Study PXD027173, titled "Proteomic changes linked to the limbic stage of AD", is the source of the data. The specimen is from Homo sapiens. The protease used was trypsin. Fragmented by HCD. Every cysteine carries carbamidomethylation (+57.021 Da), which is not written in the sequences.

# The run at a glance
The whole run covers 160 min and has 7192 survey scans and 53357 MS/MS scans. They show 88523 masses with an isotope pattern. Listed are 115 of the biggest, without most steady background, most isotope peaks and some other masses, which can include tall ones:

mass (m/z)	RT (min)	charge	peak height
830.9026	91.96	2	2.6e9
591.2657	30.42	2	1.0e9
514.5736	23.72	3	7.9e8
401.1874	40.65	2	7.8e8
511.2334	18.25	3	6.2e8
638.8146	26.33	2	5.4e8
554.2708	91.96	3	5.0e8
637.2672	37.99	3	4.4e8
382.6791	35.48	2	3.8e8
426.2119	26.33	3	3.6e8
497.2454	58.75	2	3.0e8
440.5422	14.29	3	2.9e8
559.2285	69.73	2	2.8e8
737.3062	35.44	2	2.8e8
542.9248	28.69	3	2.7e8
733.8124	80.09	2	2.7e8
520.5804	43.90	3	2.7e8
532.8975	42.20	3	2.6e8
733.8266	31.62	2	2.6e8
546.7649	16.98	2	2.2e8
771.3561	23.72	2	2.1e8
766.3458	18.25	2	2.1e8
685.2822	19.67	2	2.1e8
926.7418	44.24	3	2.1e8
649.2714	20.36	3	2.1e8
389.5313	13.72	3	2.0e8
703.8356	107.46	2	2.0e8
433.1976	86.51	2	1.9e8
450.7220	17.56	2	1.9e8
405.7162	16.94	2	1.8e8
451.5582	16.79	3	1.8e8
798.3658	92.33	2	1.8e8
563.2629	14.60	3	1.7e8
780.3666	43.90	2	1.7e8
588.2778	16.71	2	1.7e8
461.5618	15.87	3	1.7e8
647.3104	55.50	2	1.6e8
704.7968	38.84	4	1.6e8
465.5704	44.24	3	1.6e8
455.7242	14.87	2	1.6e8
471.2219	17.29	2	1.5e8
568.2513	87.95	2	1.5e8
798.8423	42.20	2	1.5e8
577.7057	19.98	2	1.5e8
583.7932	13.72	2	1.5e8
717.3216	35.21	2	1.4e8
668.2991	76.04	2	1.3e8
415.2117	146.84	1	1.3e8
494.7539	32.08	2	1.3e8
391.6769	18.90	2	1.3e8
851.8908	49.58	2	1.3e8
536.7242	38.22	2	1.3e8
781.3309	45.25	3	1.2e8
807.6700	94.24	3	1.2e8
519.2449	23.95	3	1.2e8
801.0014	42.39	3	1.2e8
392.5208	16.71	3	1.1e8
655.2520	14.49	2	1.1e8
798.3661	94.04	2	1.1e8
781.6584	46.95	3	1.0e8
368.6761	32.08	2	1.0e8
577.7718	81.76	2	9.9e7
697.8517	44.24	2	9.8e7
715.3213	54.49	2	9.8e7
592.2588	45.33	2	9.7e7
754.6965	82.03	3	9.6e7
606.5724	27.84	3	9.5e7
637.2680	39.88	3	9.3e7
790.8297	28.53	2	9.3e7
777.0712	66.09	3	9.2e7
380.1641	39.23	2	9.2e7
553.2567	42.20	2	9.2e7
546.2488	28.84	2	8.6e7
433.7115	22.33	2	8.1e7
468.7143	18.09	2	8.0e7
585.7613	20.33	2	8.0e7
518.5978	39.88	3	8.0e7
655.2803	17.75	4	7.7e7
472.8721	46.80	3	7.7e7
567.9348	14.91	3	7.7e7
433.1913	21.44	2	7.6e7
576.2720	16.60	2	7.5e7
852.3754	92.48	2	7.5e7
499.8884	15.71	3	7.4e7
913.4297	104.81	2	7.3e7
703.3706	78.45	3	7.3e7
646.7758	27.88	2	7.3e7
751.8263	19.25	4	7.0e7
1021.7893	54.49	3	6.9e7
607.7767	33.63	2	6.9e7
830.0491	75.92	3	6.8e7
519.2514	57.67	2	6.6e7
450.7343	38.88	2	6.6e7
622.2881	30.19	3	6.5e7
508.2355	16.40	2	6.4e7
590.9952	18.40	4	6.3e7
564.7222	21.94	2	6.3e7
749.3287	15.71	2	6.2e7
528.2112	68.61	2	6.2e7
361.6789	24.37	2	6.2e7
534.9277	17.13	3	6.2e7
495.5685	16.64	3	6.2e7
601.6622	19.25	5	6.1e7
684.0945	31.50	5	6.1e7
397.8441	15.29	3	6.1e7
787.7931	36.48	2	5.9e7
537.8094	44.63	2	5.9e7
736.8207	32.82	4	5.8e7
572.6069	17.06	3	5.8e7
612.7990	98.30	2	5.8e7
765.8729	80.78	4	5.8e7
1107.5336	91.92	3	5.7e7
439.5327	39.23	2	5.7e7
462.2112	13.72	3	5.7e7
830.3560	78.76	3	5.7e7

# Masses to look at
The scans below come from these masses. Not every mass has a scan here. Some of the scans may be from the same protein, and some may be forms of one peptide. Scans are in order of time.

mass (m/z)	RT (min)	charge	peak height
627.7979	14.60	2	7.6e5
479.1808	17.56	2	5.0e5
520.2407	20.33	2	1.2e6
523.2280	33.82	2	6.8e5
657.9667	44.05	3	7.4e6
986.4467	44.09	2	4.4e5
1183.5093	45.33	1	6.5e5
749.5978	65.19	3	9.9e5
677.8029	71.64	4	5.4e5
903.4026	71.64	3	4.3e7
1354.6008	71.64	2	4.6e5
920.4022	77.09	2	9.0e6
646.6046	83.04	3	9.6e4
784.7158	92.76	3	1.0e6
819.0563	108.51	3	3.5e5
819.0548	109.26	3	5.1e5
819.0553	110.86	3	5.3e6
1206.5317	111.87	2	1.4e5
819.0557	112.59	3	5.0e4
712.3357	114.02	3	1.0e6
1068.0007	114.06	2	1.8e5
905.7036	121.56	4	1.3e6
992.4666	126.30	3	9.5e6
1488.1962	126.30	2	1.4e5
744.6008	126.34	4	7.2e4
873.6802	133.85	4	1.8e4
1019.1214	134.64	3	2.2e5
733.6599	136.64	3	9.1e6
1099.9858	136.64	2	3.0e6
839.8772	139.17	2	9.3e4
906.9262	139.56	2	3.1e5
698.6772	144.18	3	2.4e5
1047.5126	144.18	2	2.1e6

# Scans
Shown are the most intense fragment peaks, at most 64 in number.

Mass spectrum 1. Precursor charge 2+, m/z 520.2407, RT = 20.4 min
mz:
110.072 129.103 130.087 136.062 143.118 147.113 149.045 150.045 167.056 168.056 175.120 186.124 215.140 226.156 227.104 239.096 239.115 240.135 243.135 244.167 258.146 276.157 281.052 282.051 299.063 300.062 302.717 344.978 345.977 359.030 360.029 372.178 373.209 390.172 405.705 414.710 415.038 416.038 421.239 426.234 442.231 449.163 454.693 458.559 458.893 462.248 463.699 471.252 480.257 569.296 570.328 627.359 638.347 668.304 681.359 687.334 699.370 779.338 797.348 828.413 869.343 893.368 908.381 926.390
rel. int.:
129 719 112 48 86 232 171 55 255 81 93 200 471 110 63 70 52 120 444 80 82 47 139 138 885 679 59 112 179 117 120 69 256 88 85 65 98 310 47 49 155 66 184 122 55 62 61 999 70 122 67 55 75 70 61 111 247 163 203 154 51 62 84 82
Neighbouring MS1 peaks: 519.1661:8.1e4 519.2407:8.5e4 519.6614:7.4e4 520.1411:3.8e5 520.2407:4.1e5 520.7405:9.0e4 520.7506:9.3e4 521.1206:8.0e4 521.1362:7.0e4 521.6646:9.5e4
Explained peaks: 129.10: y1-H2O, 130.09: y1-NH3, 147.11: y1, 215.14: a2, 227.10: internal PE, 243.14: b2, 258.15: y2-H2O, 276.16: y2, 372.18: b3, 373.21: y3, 390.17: y6-H2O^2, 414.71: y7-H3PO4^2, 442.23: y4-H3PO4, 454.69: y7-H2O^2, 463.70: y7^2, 471.25: prec-H3PO4^2, 569.30: b5-H3PO4, 570.33: y5-H3PO4, 668.30: y5, 699.37: y6-H3PO4, 779.34: y6-H2O, 797.35: y6, 828.41: y7-H3PO4, 893.37: b7, 908.38: y7-H2O, 926.39: y7
Candidates, best first:
  LEEKS[Phospho]PEK, near certain, 99%
Protein: Microtubule-associated protein 1A (MAP1A, P78559)

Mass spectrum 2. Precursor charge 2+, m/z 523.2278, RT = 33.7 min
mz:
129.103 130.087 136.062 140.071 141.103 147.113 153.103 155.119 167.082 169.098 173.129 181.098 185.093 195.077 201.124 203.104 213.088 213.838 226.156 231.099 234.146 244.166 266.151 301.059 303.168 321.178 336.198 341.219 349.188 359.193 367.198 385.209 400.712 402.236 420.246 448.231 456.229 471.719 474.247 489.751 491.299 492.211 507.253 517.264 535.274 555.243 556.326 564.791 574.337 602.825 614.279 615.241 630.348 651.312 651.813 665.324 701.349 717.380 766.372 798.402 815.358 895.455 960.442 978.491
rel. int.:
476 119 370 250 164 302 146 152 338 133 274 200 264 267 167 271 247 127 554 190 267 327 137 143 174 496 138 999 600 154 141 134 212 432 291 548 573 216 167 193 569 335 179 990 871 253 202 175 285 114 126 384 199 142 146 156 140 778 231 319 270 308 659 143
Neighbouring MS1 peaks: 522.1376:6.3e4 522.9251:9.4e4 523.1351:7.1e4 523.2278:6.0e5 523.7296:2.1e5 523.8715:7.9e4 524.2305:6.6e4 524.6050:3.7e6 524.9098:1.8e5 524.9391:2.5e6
Explained peaks: 129.10: y1-H2O, 130.09: y1-NH3, 147.11: y1, 203.10: a2, 213.09: b2-H2O, 231.10: b2, 234.15: y2, 303.17: y3-H3PO4, 359.19: y7-H3PO4^2, 402.24: y4-H3PO4, 517.26: y5-H3PO4, 615.24: y5, 630.35: y6-H3PO4, 717.38: y7-H3PO4, 815.36: y7
Candidates, best first:
  ETSLDVS[Phospho]SK, very likely, 85%
  ETS[Phospho]LDVSSK, long shot, 10%
Protein: Microtubule-associated protein 1A (MAP1A, P78559)

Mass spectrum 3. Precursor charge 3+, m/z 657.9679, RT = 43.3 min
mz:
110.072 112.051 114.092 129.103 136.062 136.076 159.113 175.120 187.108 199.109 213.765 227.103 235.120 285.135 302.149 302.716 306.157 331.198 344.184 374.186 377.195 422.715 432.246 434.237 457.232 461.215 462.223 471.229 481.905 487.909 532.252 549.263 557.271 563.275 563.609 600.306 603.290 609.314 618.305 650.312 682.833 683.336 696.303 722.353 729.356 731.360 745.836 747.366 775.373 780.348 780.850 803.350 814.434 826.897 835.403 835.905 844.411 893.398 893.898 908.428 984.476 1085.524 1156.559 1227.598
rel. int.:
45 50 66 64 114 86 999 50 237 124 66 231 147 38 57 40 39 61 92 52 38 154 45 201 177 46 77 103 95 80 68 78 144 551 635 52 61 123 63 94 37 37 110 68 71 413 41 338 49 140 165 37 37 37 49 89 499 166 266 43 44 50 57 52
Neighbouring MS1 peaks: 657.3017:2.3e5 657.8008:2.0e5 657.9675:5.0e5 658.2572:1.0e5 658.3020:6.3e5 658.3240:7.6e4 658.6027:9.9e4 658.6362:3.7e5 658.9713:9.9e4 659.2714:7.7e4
Explained peaks: 110.07: immonium H, 159.11: a2, 175.12: y1, 187.11: b2, 199.11: internal PT, 227.10: internal PE, 235.12: internal PH, 306.16: internal PHA, 374.19: y7^2, 377.20: internal PHAA, 422.72: y8^2, 434.24: y4, 461.22: internal PEPH, 532.25: internal PEPHA, 549.26: y5, 603.29: internal PEPHAA, 650.31: y6, 682.83: y14-H3PO4^2, 683.34: y14-H3PO4^2 M+1, 729.36: y7-H2O, 731.36: y15-H3PO4^2, 747.37: y7, 780.35: y15^2, 780.85: y15^2 M+1, 844.41: y8, 893.40: y17^2, 893.90: y17^2 M+1, 984.48: y10-H3PO4, 1085.52: y11-H3PO4, 1156.56: y12-H3PO4, 1227.60: y13-H3PO4
Candidates, best first:
  SVPEPHAATAS[Phospho]PPTDGTTR, very likely, 90%
  SVPEPHAAT[Phospho]ASPPTDGTTR, long shot, 5%
Protein: Microtubule-associated protein 1A (MAP1A, P78559)

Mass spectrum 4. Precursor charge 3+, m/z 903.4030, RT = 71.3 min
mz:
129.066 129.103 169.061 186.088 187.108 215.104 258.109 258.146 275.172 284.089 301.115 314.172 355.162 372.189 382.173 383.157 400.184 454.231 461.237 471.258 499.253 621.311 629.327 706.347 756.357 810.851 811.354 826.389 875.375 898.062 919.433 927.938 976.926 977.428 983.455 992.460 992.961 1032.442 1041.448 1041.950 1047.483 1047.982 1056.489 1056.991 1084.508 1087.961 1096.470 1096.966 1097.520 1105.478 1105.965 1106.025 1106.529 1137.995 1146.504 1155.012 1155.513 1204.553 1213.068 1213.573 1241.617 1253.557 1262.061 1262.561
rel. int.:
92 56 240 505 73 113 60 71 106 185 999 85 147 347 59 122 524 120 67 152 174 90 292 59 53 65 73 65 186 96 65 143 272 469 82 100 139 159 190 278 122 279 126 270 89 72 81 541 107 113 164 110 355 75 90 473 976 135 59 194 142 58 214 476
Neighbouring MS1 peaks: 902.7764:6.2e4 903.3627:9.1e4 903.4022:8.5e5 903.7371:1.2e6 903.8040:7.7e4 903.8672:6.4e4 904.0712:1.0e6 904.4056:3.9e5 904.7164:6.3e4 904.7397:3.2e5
Explained peaks: 129.07: internal AG, 129.10: y1-H2O, 169.06: b2-NH3, 186.09: b2, 187.11: internal DV-CO, 215.10: internal DV, 258.11: internal QE, 258.15: y2-NH3, 275.17: y2, 284.09: b3-NH3, 301.12: b3, 314.17: internal DVV, 355.16: internal EPAG, 372.19: a4, 382.17: b4-H2O, 383.16: b4-NH3, 400.18: b4, 461.24: y4, 471.26: a5, 499.25: b5, 621.31: y11^2, 629.33: y6, 706.35: y13-H3PO4^2, 756.36: b7, 810.85: y14-H2O^2, 811.35: y14-H2O^2 M+1, 875.38: y15-NH3^2, 927.94: y16-H3PO4^2, 976.93: y16^2, 977.43: y16^2 M+1, 992.46: y17-H3PO4^2, 992.96: y17-H3PO4^2 M+1, 1032.44: y17-H2O^2, 1041.45: y17^2, 1041.95: y17^2 M+1, 1056.49: y18-H3PO4^2, 1056.99: y18-H3PO4^2 M+1, 1096.47: y18-H2O^2, 1096.97: y18-NH3^2, 1105.48: y18^2, 1106.03: y19-H3PO4^2, 1146.50: y19-NH3^2, 1155.01: y19^2, 1155.51: y19^2 M+1, 1204.55: y20^2, 1213.07: y21-H3PO4^2, 1241.62: y11, 1253.56: y21-NH3^2, 1262.06: y21^2, 1262.56: y21^2 M+1
Candidates, best first:
  GQDVVQEWQETS[Phospho]PTREEPAGEQK, very likely, 85%
  GQDVVQEWQET[Phospho]SPTREEPAGEQK, long shot, 15%
Protein: Microtubule-associated protein 1A (MAP1A, P78559)

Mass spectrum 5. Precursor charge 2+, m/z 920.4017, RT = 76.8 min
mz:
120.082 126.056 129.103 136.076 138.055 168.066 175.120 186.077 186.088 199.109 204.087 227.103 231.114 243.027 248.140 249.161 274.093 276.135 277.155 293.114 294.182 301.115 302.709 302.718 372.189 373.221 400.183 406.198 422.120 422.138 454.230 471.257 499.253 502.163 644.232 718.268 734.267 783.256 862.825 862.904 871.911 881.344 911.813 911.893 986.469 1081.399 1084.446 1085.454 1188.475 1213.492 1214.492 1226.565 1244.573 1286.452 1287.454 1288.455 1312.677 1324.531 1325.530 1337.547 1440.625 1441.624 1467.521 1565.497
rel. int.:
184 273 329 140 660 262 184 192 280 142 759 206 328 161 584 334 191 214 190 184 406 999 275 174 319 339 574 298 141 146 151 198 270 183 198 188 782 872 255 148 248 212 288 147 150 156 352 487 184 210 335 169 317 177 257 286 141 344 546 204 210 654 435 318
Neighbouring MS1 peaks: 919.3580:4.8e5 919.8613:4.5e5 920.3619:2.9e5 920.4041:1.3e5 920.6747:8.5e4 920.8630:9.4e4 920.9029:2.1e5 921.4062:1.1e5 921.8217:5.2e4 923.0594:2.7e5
Compared with scan 4, the neutral mass is about 868.40 Da lighter. Shared peaks include that scan's b2, b3, b4 and b5. Moved by the same mass: scan 4's y11 to 373.22 (y3 here).
Explained peaks: 175.12: y1, 186.09: b2, 301.12: b3, 372.19: a4, 373.22: y3, 400.18: b4, 471.26: a5, 499.25: b5, 881.34: y7-NH3, 911.89: prec-NH3^2, 986.47: y8-H3PO4, 1084.45: y8, 1213.49: y9, 1324.53: y10-NH3, 1325.53: y10-NH3 M+1, 1440.63: y11
Candidates, best first:
  GQDVVQEWQETS[Phospho]PTR, likely, 80%
  GQDVVQEWQET[Phospho]SPTR, long shot, 20%
Protein: Microtubule-associated protein 1A (MAP1A, P78559)

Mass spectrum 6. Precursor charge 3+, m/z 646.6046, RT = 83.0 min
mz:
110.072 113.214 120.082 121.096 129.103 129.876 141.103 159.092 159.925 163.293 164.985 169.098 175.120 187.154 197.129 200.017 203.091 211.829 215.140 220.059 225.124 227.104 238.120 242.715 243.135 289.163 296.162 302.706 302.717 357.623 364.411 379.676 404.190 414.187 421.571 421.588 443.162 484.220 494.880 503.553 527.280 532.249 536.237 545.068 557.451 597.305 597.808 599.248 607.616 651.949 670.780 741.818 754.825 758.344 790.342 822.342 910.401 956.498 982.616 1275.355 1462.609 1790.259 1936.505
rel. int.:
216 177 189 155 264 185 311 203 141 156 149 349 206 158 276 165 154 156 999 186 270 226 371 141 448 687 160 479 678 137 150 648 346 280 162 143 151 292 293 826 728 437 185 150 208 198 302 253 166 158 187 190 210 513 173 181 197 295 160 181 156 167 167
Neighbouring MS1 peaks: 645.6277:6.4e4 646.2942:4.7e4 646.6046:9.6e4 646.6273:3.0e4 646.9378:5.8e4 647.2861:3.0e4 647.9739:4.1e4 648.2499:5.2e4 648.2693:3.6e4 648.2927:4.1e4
Explained peaks: 159.09: immonium W, 175.12: y1, 215.14: a2, 225.12: b2-H2O, 243.14: b2, 289.16: y2, 296.16: b3-H2O, 379.68: y6^2, 404.19: y3, 414.19: y7-H3PO4^2, 484.22: internal PAWE, 532.25: y4, 599.25: internal PAWED, 758.34: y6
Candidates, best first:
  ELAPAWEDTS[Phospho]PEQDNR, very likely, 85%
Protein: Microtubule-associated protein 1A (MAP1A, P78559)

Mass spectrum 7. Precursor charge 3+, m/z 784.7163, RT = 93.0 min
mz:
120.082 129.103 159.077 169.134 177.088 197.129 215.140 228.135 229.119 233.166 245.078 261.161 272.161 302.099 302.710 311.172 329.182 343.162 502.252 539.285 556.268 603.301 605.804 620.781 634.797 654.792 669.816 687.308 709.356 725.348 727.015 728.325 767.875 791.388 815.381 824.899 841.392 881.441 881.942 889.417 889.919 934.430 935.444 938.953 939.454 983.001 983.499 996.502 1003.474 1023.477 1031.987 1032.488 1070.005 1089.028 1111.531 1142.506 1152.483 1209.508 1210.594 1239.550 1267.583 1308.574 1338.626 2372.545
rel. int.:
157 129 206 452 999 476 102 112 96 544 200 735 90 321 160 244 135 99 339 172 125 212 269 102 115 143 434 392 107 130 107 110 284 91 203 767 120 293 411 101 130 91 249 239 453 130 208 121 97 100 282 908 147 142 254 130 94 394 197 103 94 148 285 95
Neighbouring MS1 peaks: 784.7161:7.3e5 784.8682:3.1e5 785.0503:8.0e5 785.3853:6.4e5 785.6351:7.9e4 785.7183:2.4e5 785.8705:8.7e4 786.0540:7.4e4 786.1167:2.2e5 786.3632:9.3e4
Explained peaks: 159.08: y2-H2O, 169.13: a2, 177.09: y2, 197.13: b2, 272.16: y3-H2O, 302.10: internal DEG, 311.17: internal PVN, 329.18: y4-H2O, 343.16: internal NID, 539.29: internal PVNID, 669.82: b12^2, 767.88: b14^2, 824.90: b15^2, 881.44: b16^2, 881.94: b16^2 M+1, 938.95: b17^2, 939.45: b8, 983.00: b19-H3PO4^2, 983.50: b19-H3PO4^2 M+1, 996.50: y10-H2O, 1003.47: b18^2, 1023.48: b19-NH3^2, 1031.99: b19^2, 1070.01: y20-NH3^2, 1267.58: b11, 1338.63: b12
Candidates, best first:
  VPPPRS[Phospho]PQAQEAPVNIDEGLTG, near certain, 99%
Protein: Microtubule-associated protein 1A (MAP1A, P78559)

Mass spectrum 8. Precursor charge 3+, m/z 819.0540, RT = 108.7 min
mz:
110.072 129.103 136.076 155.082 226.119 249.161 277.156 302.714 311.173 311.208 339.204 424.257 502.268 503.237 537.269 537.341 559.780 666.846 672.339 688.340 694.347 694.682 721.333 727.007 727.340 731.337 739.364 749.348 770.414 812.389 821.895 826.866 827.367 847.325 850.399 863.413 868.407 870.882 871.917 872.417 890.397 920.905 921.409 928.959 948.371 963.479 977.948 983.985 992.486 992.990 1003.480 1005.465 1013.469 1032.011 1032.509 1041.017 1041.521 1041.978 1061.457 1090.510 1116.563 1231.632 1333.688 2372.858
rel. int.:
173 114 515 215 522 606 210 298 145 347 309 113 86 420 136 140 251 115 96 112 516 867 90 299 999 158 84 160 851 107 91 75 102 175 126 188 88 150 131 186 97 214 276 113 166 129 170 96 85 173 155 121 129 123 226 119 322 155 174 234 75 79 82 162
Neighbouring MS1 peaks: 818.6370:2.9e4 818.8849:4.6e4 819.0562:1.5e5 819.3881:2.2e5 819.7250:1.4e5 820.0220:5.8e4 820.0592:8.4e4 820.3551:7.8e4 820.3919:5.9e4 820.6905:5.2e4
Explained peaks: 110.07: immonium H, 129.10: y1-H2O, 136.08: immonium Y, 226.12: internal PGA, 249.16: a2, 277.16: b2, 339.20: internal LPGA, 502.27: b5, 537.27: y5-H3PO4, 727.01: y20^3, 749.35: y7-H3PO4, 826.87: y14^2, 827.37: y14^2 M+1, 847.33: y7, 850.40: y8-H3PO4, 871.92: y16-H3PO4^2, 872.42: y16-H3PO4^2 M+1, 920.91: y16^2, 921.41: y16^2 M+1, 948.37: y8, 963.48: y9-H3PO4, 992.49: y19-H3PO4^2, 992.99: y19-H3PO4^2 M+1, 1041.02: y20-H3PO4^2, 1061.46: y9
Candidates, best first:
  YLPGAITSPDEHILTPDSSFS[Phospho]K, long shot, 35%
  YLPGAITSPDEHILTPDSS[Phospho]FSK, long shot, 30%
  YLPGAITSPDEHILTPDS[Phospho]SFSK, long shot, 25%
Protein: Microtubule-associated protein 1A (MAP1A, P78559)

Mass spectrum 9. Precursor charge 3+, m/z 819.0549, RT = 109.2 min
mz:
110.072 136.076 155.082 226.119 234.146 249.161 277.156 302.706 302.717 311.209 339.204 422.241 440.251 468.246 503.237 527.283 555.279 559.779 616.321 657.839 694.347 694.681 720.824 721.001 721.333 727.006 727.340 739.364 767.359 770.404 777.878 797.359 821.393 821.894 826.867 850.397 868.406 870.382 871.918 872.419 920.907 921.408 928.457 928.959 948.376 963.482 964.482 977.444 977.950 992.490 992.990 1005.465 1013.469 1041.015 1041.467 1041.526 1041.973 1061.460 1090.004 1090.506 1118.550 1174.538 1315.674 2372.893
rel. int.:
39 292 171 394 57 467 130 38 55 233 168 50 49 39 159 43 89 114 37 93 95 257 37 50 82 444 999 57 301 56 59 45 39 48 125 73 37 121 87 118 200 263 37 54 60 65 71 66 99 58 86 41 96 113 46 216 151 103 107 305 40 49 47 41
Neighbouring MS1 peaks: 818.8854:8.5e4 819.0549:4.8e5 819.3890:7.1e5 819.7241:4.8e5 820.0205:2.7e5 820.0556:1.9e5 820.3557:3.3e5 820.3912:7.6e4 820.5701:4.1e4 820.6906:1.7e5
Explained peaks: 110.07: immonium H, 136.08: immonium Y, 226.12: internal PGA, 234.15: y2, 249.16: a2, 277.16: b2, 339.20: internal LPGA, 440.25: internal PGAIT, 468.25: y4, 527.28: internal PGAITS, 555.28: y5, 720.82: y12^2, 727.01: y20^3, 727.34: y20^3 M+1, 767.36: y7, 777.88: y14-H3PO4^2, 821.39: y15-H3PO4^2, 821.89: y15-H3PO4^2 M+1, 826.87: y14^2, 850.40: y8-H3PO4, 870.38: y15^2, 871.92: y16-H3PO4^2, 872.42: y16-H3PO4^2 M+1, 920.91: y16^2, 921.41: y16^2 M+1, 928.46: y17-H3PO4^2, 928.96: y17-H3PO4^2 M+1, 948.38: y8, 963.48: y9-H3PO4, 964.48: y9-H3PO4 M+1, 977.44: y17^2, 977.95: y17^2 M+1, 992.49: y19-H3PO4^2, 992.99: y19-H3PO4^2 M+1, 1041.02: y20-H3PO4^2, 1041.53: y20-H3PO4^2 M+1, 1061.46: y9, 1090.00: y20^2, 1174.54: y10
Candidates, best first:
  YLPGAITSPDEHILT[Phospho]PDSSFSK, near certain, 99%
Protein: Microtubule-associated protein 1A (MAP1A, P78559)

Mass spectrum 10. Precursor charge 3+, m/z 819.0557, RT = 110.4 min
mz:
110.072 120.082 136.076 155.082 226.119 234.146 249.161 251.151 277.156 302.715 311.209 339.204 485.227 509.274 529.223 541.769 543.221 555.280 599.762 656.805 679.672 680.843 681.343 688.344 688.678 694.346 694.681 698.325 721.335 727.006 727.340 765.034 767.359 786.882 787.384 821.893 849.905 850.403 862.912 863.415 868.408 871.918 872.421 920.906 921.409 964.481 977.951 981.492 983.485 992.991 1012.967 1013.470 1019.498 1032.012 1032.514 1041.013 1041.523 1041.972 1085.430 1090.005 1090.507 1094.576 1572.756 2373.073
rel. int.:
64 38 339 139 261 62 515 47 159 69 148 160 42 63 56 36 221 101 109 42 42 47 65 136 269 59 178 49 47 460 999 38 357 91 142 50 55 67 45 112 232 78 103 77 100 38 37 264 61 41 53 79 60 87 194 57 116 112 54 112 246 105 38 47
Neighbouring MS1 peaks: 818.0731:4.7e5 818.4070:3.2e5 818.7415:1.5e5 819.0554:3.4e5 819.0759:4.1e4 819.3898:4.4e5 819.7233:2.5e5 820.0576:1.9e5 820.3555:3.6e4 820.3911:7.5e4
Same precursor as scan 9. A modification may sit on another residue here, which would move the fragments between the two sites. Recurring here: that scan's b2, y2, y5, y7, y16^2, y20^2 and y20^3.
Explained peaks: 110.07: immonium H, 120.08: immonium F, 136.08: immonium Y, 226.12: internal PGA, 234.15: y2, 249.16: a2, 277.16: b2, 339.20: internal LPGA, 555.28: y5, 680.84: y12^2, 681.34: y12^2 M+1, 727.01: y20^3, 727.34: y20^3 M+1, 767.36: y7, 786.88: y14^2, 787.38: y14^2 M+1, 850.40: y8-H2O, 868.41: y8, 871.92: y16-H3PO4^2, 872.42: y16-H3PO4^2 M+1, 920.91: y16^2, 921.41: y16^2 M+1, 981.49: y9, 1012.97: y18^2, 1013.47: y18^2 M+1, 1041.01: y20-H3PO4^2, 1041.52: y20-H3PO4^2 M+1, 1090.01: y20^2, 1090.51: y20^2 M+1, 1094.58: y10, 1572.76: y14
Candidates, best first:
  YLPGAITS[Phospho]PDEHILTPDSSFSK, likely, 80%
  YLPGAIT[Phospho]SPDEHILTPDSSFSK, long shot, 20%
Protein: Microtubule-associated protein 1A (MAP1A, P78559)

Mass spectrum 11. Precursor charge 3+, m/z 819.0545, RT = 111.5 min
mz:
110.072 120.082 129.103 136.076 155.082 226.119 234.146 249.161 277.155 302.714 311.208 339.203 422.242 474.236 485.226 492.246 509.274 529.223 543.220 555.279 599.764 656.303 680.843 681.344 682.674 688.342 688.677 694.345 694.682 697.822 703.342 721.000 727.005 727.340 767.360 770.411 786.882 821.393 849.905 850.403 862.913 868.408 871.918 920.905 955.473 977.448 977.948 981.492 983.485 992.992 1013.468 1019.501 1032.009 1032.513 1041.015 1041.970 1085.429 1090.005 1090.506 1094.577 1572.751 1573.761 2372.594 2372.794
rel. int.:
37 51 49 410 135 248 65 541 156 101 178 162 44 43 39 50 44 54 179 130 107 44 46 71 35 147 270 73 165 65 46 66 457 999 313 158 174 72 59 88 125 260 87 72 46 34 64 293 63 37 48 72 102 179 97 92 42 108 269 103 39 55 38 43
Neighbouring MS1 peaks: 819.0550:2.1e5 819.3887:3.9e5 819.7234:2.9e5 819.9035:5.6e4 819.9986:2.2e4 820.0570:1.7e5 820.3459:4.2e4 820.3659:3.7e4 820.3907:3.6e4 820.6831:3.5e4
The same precursor as scan 9, but 2 min later. A modification may sit on another residue here, which would move the fragments between the two sites. Recurring here: scan 9's b2, y2, y5, y7, y16^2, y17^2, y20^2 and y20^3.
Explained peaks: 110.07: immonium H, 120.08: immonium F, 129.10: y1-H2O, 136.08: immonium Y, 226.12: internal PGA, 234.15: y2, 249.16: a2, 277.16: b2, 339.20: internal LPGA, 555.28: y5, 680.84: y12^2, 681.34: y12^2 M+1, 727.01: y20^3, 727.34: y20^3 M+1, 767.36: y7, 786.88: y14^2, 821.39: y15-H3PO4^2, 850.40: y8-H2O, 868.41: y8, 871.92: y16-H3PO4^2, 920.91: y16^2, 977.45: y17^2, 977.95: y17^2 M+1, 981.49: y9, 1041.02: y20-H3PO4^2, 1090.01: y20^2, 1090.51: y20^2 M+1, 1094.58: y10, 1572.75: y14, 1573.76: y14 M+1
Candidates, best first:
  YLPGAITS[Phospho]PDEHILTPDSSFSK, near certain, 98%
Protein: Microtubule-associated protein 1A (MAP1A, P78559)

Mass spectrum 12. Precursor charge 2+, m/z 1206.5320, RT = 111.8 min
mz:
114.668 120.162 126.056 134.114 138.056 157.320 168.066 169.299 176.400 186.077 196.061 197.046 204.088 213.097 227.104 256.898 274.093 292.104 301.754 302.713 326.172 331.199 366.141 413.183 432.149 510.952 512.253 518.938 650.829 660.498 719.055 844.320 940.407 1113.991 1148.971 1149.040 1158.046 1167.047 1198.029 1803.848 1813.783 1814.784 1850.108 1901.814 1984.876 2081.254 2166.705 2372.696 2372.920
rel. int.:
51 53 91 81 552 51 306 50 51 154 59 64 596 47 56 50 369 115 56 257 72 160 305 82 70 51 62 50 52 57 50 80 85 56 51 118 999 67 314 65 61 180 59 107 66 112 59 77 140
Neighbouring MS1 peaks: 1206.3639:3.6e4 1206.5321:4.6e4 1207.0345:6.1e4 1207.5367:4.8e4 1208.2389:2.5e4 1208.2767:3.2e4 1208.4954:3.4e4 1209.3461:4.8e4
Explained peaks: 331.20: y3, 413.18: b3, 512.25: b4, 940.41: b8, 1198.03: prec-NH3^2, 1813.78: y16
Candidates, best first:
  WPEVSPEDTQSLSLSEES[Phospho]PSK, likely, 75%
  WPEVSPEDTQSLSLS[Phospho]EESPSK, long shot, 10%
Protein: Microtubule-associated protein 1A (MAP1A, P78559)

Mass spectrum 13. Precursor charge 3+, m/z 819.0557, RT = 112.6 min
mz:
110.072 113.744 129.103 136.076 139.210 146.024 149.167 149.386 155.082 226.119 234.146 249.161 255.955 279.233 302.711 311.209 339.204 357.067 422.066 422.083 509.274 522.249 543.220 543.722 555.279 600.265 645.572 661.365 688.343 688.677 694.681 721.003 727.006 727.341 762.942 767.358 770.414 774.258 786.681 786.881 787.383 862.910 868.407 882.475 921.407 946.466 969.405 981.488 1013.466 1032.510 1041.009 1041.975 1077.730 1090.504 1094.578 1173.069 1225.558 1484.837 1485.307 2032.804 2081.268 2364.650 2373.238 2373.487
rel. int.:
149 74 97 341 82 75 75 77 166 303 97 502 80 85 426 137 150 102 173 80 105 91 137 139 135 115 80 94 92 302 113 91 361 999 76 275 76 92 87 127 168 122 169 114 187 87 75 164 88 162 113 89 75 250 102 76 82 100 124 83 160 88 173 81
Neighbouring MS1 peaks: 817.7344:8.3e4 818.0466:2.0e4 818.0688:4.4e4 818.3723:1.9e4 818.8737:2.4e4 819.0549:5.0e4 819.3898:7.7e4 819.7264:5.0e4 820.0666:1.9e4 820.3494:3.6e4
The same precursor as scan 9, but 3 min later. A modification may sit on another residue here, which would move the fragments between the two sites. Shared peaks include that scan's y2, y5, y7 and y20^3.
Explained peaks: 110.07: immonium H, 129.10: y1-H2O, 136.08: immonium Y, 226.12: internal PGA, 234.15: y2, 249.16: a2, 339.20: internal LPGA, 555.28: y5, 727.01: y20^3, 767.36: y7, 786.88: y14^2, 787.38: y14^2 M+1, 868.41: y8, 882.48: b9-H3PO4, 981.49: y9, 1041.01: y20-H3PO4^2, 1094.58: y10
Candidates, best first:
  YLPGAITS[Phospho]PDEHILTPDSSFSK, likely, 80%
  YLPGAIT[Phospho]SPDEHILTPDSSFSK, long shot, 10%
Protein: Microtubule-associated protein 1A (MAP1A, P78559)

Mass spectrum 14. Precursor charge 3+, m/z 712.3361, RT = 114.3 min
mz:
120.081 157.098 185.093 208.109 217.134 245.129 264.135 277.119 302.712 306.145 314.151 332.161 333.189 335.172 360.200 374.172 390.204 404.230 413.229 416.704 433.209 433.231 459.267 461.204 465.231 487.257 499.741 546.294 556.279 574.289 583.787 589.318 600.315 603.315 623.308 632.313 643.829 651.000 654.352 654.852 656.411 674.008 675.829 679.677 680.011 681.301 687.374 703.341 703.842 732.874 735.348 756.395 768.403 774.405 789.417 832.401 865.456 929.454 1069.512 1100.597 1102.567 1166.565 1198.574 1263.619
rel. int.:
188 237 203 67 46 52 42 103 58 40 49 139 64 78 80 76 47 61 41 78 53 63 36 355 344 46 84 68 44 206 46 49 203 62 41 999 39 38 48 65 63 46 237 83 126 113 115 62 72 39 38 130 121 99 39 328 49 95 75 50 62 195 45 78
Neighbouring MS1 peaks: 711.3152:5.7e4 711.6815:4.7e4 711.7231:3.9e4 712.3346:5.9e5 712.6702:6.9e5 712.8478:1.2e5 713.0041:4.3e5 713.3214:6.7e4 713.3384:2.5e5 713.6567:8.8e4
Explained peaks: 120.08: immonium F, 157.10: a2, 185.09: b2, 217.13: internal PF-CO, 245.13: internal PF, 277.12: internal FE, 314.15: b3-H2O, 332.16: b3, 360.20: y3, 374.17: internal PFE, 390.20: internal FEI, 416.70: y7^2, 433.21: a4, 433.23: y8-CH4SO^2, 459.27: y4, 461.20: b4, 465.23: y8^2, 487.26: internal PFEI, 499.74: y9-H3PO4^2, 546.29: a5, 556.28: b5-H2O, 574.29: b5, 583.79: y11-H3PO4^2, 632.31: y12-H3PO4^2, 675.83: y13-H3PO4^2, 679.68: prec-H3PO4^3, 680.01: prec-H3PO4^3 M+1, 681.30: y12^2, 687.37: b6, 735.35: y6, 756.40: b7-H2O, 768.40: y7-CH4SO, 774.41: b7, 832.40: y7, 865.46: y8-CH4SO, 929.45: y8, 1069.51: y10-H3PO4, 1166.57: y11-H3PO4, 1263.62: y12-H3PO4
Candidates, best first:
  SPFEIISPPAS[Phospho]PPEM[Oxidation]VGQR, near certain, 99%
Protein: Microtubule-associated protein 1A (MAP1A, P78559)

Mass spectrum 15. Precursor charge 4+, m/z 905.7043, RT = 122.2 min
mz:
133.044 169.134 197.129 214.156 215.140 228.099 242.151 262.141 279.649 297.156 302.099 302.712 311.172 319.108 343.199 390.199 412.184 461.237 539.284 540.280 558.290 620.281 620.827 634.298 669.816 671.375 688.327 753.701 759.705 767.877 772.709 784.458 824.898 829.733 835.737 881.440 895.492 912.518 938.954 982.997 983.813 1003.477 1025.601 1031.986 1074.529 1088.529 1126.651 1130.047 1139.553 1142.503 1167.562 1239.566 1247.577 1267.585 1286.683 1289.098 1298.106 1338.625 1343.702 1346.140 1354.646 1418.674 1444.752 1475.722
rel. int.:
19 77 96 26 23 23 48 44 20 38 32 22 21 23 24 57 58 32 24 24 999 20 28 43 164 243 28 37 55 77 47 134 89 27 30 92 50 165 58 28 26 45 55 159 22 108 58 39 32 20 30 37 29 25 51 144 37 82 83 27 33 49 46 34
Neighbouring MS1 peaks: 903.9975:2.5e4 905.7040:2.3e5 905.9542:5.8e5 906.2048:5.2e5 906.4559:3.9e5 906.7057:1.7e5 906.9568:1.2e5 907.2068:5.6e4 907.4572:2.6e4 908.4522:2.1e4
Compared with scan 7, the neutral mass is about 1267.66 Da heavier. The peaks in common include scan 7's b12, b12^2, b14^2, b15^2, b16^2, b17^2, b18^2 and b19^2. Shifted by that mass: scan 7's y2 to 1444.75 (y13 here).
Explained peaks: 133.04: immonium C(cam), 169.13: a2, 197.13: b2, 214.16: internal IQ-CO, 215.14: internal LT, 242.15: internal IQ, 262.14: y2, 279.65: y5^2, 297.16: internal PQA, 302.10: internal DEG, 311.17: internal PVN, 319.11: internal TGC, 343.20: internal TIQ, 390.20: y3, 412.18: internal PAQD, 461.24: y4, 539.28: internal PVNID, 540.28: y5-H2O, 558.29: y5, 620.83: b12-H3PO4^2, 634.30: b11^2, 669.82: b12^2, 671.38: y6, 767.88: b14^2, 784.46: y7, 824.90: b15^2, 881.44: b16^2, 895.49: y8-NH3, 912.52: y8, 938.95: b17^2, 983.00: b19-H3PO4^2, 1003.48: b18^2, 1025.60: y9, 1031.99: b19^2, 1088.53: b20^2, 1126.65: y10, 1130.05: b21-H2O^2, 1167.56: b22^2, 1247.58: b23^2, 1267.59: b11, 1286.68: y11, 1289.10: b24-H2O^2, 1298.11: b24^2, 1338.63: b12, 1343.70: y12, 1346.14: b25-NH3^2, 1354.65: b25^2, 1418.67: b26^2, 1444.75: y13
Candidates, best first:
  VPPPRS[Phospho]PQAQEAPVNIDEGLTGCTIQLLPAQDK, very likely, 95%
Protein: Microtubule-associated protein 1A (MAP1A, P78559)

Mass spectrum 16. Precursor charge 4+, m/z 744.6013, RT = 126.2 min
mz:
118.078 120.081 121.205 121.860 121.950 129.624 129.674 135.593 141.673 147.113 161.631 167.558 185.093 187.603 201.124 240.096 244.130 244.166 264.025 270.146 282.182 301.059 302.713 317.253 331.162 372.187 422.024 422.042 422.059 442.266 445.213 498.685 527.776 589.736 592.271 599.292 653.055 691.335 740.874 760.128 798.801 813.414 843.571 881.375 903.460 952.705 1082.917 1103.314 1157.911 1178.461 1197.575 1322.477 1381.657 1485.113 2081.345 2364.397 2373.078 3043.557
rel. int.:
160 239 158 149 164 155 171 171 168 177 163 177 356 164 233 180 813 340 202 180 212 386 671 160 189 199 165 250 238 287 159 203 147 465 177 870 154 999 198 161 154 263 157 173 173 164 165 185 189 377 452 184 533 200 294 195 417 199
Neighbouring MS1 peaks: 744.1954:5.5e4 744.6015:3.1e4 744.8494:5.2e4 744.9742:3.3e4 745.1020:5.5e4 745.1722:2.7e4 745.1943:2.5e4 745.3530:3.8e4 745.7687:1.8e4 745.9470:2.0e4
Explained peaks: 147.11: y1, 201.12: b2, 244.17: y2, 270.15: b3-H3PO4, 442.27: y4, 599.29: y11^2, 691.34: y13^2, 740.87: y14^2, 813.41: y7, 1178.46: b11-H2O, 1197.58: y11, 1381.66: y13
Candidates, best first:
  SLS[Phospho]PEDAESLSVLSVPSPDTANQEPTPK, likely, 80%
  SLSPEDAES[Phospho]LSVLSVPSPDTANQEPTPK, long shot, 5%
Protein: Microtubule-associated protein 1A (MAP1A, P78559)

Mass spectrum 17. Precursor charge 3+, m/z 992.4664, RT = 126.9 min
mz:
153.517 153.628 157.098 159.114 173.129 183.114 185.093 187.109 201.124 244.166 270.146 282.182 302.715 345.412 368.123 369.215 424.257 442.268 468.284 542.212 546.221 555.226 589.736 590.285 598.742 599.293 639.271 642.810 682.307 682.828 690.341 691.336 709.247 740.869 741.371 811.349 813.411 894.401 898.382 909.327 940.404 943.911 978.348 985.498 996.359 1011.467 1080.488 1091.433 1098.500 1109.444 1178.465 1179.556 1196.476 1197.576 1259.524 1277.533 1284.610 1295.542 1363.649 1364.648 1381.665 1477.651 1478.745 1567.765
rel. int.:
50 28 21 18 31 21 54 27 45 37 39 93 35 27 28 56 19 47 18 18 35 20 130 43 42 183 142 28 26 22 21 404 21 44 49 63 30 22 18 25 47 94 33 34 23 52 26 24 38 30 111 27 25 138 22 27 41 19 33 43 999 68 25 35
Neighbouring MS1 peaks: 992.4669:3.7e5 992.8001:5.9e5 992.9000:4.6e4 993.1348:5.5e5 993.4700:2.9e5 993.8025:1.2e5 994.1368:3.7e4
Explained peaks: 157.10: internal PS-CO, 159.11: internal SV-CO, 173.13: a2, 183.11: b2-H2O, 185.09: internal PS, 187.11: internal SV, 201.12: b2, 244.17: y2, 270.15: b3-H3PO4, 368.12: b3, 424.26: y4-H2O, 442.27: y4, 542.21: internal PEDAE, 590.29: y11-H2O^2, 599.29: y11^2, 642.81: y12^2, 682.31: b7-H3PO4, 682.83: y13-NH3^2, 691.34: y13^2, 709.25: b6, 740.87: y14^2, 741.37: y14^2 M+1, 811.35: b8-H3PO4, 813.41: y7, 898.38: b9-H3PO4, 909.33: b8, 978.35: b9-H2O, 985.50: y9, 996.36: b9, 1011.47: b10-H3PO4, 1091.43: b10-H2O, 1098.50: b11-H3PO4, 1109.44: b10, 1178.47: b11-H2O, 1196.48: b11, 1197.58: y11, 1277.53: b12-H2O, 1284.61: y12, 1295.54: b12, 1363.65: y13-H2O, 1364.65: y13-NH3, 1381.67: y13, 1477.65: b14-H2O, 1567.77: y15
Candidates, best first:
  SLS[Phospho]PEDAESLSVLSVPSPDTANQEPTPK, very likely, 95%
Protein: Microtubule-associated protein 1A (MAP1A, P78559)

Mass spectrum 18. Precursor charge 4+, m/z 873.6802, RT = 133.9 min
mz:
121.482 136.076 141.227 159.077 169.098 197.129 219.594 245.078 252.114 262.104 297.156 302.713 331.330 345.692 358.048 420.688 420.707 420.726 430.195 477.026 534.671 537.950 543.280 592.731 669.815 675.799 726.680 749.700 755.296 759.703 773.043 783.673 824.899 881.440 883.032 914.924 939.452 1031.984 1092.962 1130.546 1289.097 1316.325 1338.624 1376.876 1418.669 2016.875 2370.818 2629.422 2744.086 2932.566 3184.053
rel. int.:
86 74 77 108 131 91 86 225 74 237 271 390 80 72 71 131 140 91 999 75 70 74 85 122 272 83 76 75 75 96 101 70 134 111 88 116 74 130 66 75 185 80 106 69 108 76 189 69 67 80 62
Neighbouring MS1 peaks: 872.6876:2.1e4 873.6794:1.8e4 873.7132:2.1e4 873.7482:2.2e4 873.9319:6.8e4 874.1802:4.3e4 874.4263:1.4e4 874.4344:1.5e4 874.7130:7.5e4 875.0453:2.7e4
Compared with scan 15, the neutral mass is about 128.10 Da lighter. The peaks in common include that scan's b2, b12, b12^2, b15^2, b16^2, b19^2 and b26^2. Moved by the same mass: that scan's y3 to 262.10 (y2 here), y5 to 430.20 (y4 here), y6 to 543.28 (y5 here).
Explained peaks: 159.08: internal TG, 169.10: internal AP, 197.13: b2, 245.08: y2-NH3, 262.10: y2, 297.16: internal PQA, 430.20: y4, 543.28: y5, 669.82: b12^2, 824.90: b15^2, 881.44: b16^2, 939.45: b8, 1031.98: b19^2, 1130.55: b21-NH3^2, 1289.10: b24-H2O^2, 1338.62: b12, 1418.67: b26^2
Candidates, best first:
  VPPPRS[Phospho]PQAQEAPVNIDEGLTGCTIQLLPAQD, very likely, 90%
Protein: Microtubule-associated protein 1A (MAP1A, P78559)

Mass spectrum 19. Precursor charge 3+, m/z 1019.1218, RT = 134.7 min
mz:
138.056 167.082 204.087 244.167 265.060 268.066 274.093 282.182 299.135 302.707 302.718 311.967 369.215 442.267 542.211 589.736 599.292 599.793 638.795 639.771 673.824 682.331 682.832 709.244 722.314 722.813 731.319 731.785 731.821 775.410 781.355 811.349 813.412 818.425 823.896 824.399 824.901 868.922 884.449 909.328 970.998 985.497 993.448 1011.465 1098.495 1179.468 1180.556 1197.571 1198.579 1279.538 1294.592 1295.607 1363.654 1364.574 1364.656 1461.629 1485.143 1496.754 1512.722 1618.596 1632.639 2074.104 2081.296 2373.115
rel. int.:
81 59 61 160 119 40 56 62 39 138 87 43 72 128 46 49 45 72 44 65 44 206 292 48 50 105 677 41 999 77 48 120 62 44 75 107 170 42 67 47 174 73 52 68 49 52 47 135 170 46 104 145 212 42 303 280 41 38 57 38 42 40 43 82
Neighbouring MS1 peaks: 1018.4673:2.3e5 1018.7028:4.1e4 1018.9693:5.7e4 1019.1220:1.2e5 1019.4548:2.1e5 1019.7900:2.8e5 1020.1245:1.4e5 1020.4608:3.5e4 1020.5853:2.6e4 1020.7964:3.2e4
Explained peaks: 244.17: y2, 442.27: y4, 542.21: internal PEDAE, 599.29: y11^2, 709.24: b6, 722.31: y13-H2O^2, 731.32: y13^2, 731.82: y13^2 M+1, 811.35: b8-H3PO4, 813.41: y7, 884.45: y8, 909.33: b8, 985.50: y9, 1011.47: b10-H3PO4, 1098.50: b11-H3PO4, 1180.56: y11-NH3, 1197.57: y11, 1198.58: y11 M+1, 1363.65: y13-H3PO4, 1364.57: y12, 1364.66: y13-H3PO4 M+1, 1461.63: y13, 1496.75: b15-H3PO4
Candidates, best first:
  S[Phospho]LSPEDAESLSVLSVPS[Phospho]PDTANQEPTPK, toss-up, 45%
  SLS[Phospho]PEDAESLSVLSVPS[Phospho]PDTANQEPTPK, toss-up, 40%
Protein: Microtubule-associated protein 1A (MAP1A, P78559)

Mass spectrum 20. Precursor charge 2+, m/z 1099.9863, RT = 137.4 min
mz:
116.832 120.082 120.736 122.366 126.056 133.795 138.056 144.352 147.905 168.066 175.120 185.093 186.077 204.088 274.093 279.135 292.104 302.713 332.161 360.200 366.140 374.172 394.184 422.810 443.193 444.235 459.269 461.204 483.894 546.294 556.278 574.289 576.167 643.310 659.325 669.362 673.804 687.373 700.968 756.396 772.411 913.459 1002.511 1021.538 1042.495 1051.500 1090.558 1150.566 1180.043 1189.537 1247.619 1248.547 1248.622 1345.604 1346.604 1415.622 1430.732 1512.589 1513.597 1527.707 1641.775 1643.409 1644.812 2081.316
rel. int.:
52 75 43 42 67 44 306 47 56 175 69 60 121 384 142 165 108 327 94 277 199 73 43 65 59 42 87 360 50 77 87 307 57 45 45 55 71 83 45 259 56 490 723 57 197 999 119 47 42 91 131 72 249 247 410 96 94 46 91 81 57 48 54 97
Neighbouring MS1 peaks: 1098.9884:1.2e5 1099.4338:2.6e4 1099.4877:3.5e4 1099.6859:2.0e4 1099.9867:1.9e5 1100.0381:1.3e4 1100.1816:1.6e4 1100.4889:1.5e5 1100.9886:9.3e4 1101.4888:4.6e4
Compared with scan 14, the neutral mass is about 63.97 Da heavier. The peaks in common include scan 14's b2, b3, b4, b5, b6, y3 and y4.
Explained peaks: 120.08: immonium F, 175.12: y1, 185.09: b2, 332.16: b3, 360.20: y3, 374.17: internal PFE, 443.19: b4-H2O, 459.27: y4, 461.20: b4, 546.29: a5, 556.28: b5-H2O, 574.29: b5, 669.36: b6-H2O, 687.37: b6, 756.40: b7-H3PO4, 913.46: y8, 1021.54: b10-H3PO4, 1150.57: y11-H3PO4, 1247.62: y12-H3PO4, 1248.55: y11, 1345.60: y12, 1512.59: y13, 1527.71: y14-H3PO4
Candidates, best first:
  SPFEIIS[Phospho]PPAS[Phospho]PPEMVGQR, near certain, 99%
Protein: Microtubule-associated protein 1A (MAP1A, P78559)

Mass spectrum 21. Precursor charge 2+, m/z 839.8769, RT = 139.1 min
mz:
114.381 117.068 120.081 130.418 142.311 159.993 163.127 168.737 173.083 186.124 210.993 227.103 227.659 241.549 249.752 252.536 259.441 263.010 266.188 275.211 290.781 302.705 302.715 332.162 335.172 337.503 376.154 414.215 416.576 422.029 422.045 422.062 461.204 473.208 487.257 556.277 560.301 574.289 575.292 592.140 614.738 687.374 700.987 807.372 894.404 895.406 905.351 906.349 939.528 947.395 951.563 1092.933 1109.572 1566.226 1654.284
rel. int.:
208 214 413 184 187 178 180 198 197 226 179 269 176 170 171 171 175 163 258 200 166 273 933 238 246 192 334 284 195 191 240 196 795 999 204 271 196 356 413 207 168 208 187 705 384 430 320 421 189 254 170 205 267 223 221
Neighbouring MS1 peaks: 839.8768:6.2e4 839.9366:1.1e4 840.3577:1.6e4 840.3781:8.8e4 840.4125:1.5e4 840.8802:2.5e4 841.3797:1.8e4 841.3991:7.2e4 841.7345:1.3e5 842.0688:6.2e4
Against scan 20, this peptide measures about 520.22 Da lighter. Recurring here: scan 20's b3, b4, b5 and b6.
Explained peaks: 120.08: immonium F, 332.16: b3, 376.15: y3, 461.20: b4, 473.21: y4, 487.26: internal PFEI, 556.28: b5-H2O, 574.29: b5, 687.37: b6, 807.37: y8-H3PO4, 894.40: y9-H3PO4, 895.41: y9-H3PO4 M+1, 905.35: y8
Candidates, best first:
  SPFEIISPPAS[Phospho]PPEM, near certain, 99%
Protein: Microtubule-associated protein 1A (MAP1A, P78559)

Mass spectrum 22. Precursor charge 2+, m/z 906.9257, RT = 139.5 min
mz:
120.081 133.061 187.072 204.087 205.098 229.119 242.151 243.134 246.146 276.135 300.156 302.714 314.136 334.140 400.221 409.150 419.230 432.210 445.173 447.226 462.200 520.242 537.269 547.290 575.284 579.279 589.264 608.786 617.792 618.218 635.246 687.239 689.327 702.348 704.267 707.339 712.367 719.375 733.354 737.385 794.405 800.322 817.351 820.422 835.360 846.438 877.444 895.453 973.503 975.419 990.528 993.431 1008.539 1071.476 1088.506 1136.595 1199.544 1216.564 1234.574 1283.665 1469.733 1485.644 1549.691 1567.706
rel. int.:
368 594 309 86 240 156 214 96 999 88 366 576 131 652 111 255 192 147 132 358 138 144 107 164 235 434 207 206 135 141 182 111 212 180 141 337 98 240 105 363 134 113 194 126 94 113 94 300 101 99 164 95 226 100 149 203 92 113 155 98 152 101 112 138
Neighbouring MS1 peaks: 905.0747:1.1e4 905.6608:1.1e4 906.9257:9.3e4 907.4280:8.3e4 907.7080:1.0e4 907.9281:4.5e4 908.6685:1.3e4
Explained peaks: 120.08: immonium F, 133.06: y1, 187.07: internal GE, 205.10: internal FG, 229.12: y2-NH3, 242.15: b2, 243.13: internal EL, 246.15: y2, 276.14: internal QF, 300.16: internal GEL, 314.14: internal PES, 334.14: internal FGE, 400.22: internal GTLQ, 409.15: b3, 432.21: y4, 447.23: internal FGEL, 462.20: internal QFGE, 537.27: b5-H3PO4, 579.28: y5, 618.22: b5-NH3, 635.25: b5, 689.33: y6-H2O, 704.27: b6-H2O, 707.34: y6, 737.39: b7-H3PO4, 794.41: b8-H3PO4, 817.35: b7-H2O, 820.42: y7, 835.36: b7, 895.45: b9-H3PO4, 975.42: b9-H2O, 993.43: b9, 1008.54: b10-H3PO4, 1088.51: b10-H2O, 1136.60: b11-H3PO4, 1216.56: b11-H2O, 1234.57: b11, 1283.67: b12-H3PO4, 1469.73: b14-H3PO4, 1549.69: b14-H2O, 1567.71: b14
Candidates, best first:
  QLS[Phospho]PESLGTLQFGELN, near certain, 99%
Protein: Microtubule-associated protein 1A (MAP1A, P78559)

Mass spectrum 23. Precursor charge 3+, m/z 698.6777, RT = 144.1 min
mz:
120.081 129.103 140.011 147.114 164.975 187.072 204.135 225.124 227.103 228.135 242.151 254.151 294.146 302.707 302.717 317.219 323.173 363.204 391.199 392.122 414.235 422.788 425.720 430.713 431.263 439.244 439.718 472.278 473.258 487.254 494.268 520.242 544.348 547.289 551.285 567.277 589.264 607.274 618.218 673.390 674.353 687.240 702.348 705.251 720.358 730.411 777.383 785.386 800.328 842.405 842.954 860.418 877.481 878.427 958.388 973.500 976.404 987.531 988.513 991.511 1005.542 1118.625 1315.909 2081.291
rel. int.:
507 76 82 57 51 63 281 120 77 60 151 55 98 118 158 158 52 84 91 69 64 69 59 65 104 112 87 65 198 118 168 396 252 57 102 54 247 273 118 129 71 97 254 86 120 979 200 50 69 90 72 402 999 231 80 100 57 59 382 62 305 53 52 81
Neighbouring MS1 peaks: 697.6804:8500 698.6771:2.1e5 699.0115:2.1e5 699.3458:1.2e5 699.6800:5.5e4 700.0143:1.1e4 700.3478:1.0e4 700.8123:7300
Explained peaks: 120.08: immonium F, 129.10: y1-H2O, 147.11: y1, 187.07: internal GE, 204.14: y2, 225.12: b2, 227.10: internal PE, 228.14: internal LN, 242.15: internal LQ, 294.15: b3-H3PO4, 317.22: y3, 391.20: b4-H3PO4, 392.12: b3, 414.24: y4-NH3, 431.26: y4, 439.24: y8^2, 494.27: y9-H2O^2, 520.24: b5-H3PO4, 544.35: y5, 607.27: b6-H3PO4, 618.22: b5, 673.39: y6, 687.24: b6-H2O, 705.25: b6, 720.36: b7-H3PO4, 730.41: y7, 777.38: b8-H3PO4, 800.33: b7-H2O, 842.95: y16-H2O^2, 877.48: y8, 878.43: b9-H3PO4, 958.39: b9-H2O, 976.40: b9, 987.53: y9-H2O, 988.51: y9-NH3, 991.51: b10-H3PO4, 1005.54: y9, 1118.63: y10
Candidates, best first:
  [Gln->pyro-Glu]-QLS[Phospho]PESLGTLQFGELNLGK, near certain, 99%
Protein: Microtubule-associated protein 1A (MAP1A, P78559)

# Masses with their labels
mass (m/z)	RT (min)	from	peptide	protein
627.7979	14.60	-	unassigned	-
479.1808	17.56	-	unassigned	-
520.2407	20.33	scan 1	LEEKS[Phospho]PEK	MAP1A
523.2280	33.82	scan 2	ETSLDVS[Phospho]SK (site uncertain)	MAP1A
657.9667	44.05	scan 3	SVPEPHAATAS[Phospho]PPTDGTTR (site uncertain)	MAP1A
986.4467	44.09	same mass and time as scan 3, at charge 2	SVPEPHAATAS[Phospho]PPTDGTTR (site uncertain)	MAP1A
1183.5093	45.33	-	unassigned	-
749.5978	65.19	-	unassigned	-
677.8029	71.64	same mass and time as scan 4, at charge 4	GQDVVQEWQETS[Phospho]PTREEPAGEQK (site uncertain)	MAP1A
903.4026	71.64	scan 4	GQDVVQEWQETS[Phospho]PTREEPAGEQK (site uncertain)	MAP1A
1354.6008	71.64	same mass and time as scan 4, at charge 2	GQDVVQEWQETS[Phospho]PTREEPAGEQK (site uncertain)	MAP1A
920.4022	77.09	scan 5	GQDVVQEWQETS[Phospho]PTR (site uncertain)	MAP1A
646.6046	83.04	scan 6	ELAPAWEDTS[Phospho]PEQDNR	MAP1A
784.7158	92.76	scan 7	VPPPRS[Phospho]PQAQEAPVNIDEGLTG	MAP1A
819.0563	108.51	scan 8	YLPGAITSPDEHILTPDSSFS[Phospho]K (site uncertain)	MAP1A
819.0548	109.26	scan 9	YLPGAITSPDEHILT[Phospho]PDSSFSK	MAP1A
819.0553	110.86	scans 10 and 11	YLPGAITS[Phospho]PDEHILTPDSSFSK	MAP1A
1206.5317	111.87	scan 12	WPEVSPEDTQSLSLSEES[Phospho]PSK (site uncertain)	MAP1A
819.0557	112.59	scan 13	YLPGAITS[Phospho]PDEHILTPDSSFSK (site uncertain)	MAP1A
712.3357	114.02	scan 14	SPFEIISPPAS[Phospho]PPEM[Oxidation]VGQR	MAP1A
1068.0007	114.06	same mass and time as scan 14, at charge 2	SPFEIISPPAS[Phospho]PPEM[Oxidation]VGQR	MAP1A
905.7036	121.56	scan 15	VPPPRS[Phospho]PQAQEAPVNIDEGLTGCTIQLLPAQDK	MAP1A
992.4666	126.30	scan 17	SLS[Phospho]PEDAESLSVLSVPSPDTANQEPTPK	MAP1A
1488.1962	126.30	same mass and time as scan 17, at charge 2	SLS[Phospho]PEDAESLSVLSVPSPDTANQEPTPK	MAP1A
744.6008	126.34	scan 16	SLS[Phospho]PEDAESLSVLSVPSPDTANQEPTPK (site uncertain)	MAP1A
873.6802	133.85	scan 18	VPPPRS[Phospho]PQAQEAPVNIDEGLTGCTIQLLPAQD	MAP1A
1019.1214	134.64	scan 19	S[Phospho]LSPEDAESLSVLSVPS[Phospho]PDTANQEPTPK (site uncertain)	MAP1A
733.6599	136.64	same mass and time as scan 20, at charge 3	SPFEIIS[Phospho]PPAS[Phospho]PPEMVGQR	MAP1A
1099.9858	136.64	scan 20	SPFEIIS[Phospho]PPAS[Phospho]PPEMVGQR	MAP1A
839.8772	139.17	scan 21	SPFEIISPPAS[Phospho]PPEM	MAP1A
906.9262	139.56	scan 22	QLS[Phospho]PESLGTLQFGELN	MAP1A
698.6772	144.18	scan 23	[Gln->pyro-Glu]-QLS[Phospho]PESLGTLQFGELNLGK	MAP1A
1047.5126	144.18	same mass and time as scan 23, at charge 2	[Gln->pyro-Glu]-QLS[Phospho]PESLGTLQFGELNLGK	MAP1A

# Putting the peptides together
- Scans 1, 2, 3, 4, 5, 6, 7, 8, 9, 10, 11, 12, 13, 14, 15, 16, 17, 18, 19, 20, 21, 22 and 23: 16 peptides of Microtubule-associated protein 1A (MAP1A, P78559). These scans cover residues 1064-1096, 1144-1171, 1186-1234, 1254-1272, 1304-1325, 1596-1603, 1643-1681 and 1791-1809 of its 2803 residues.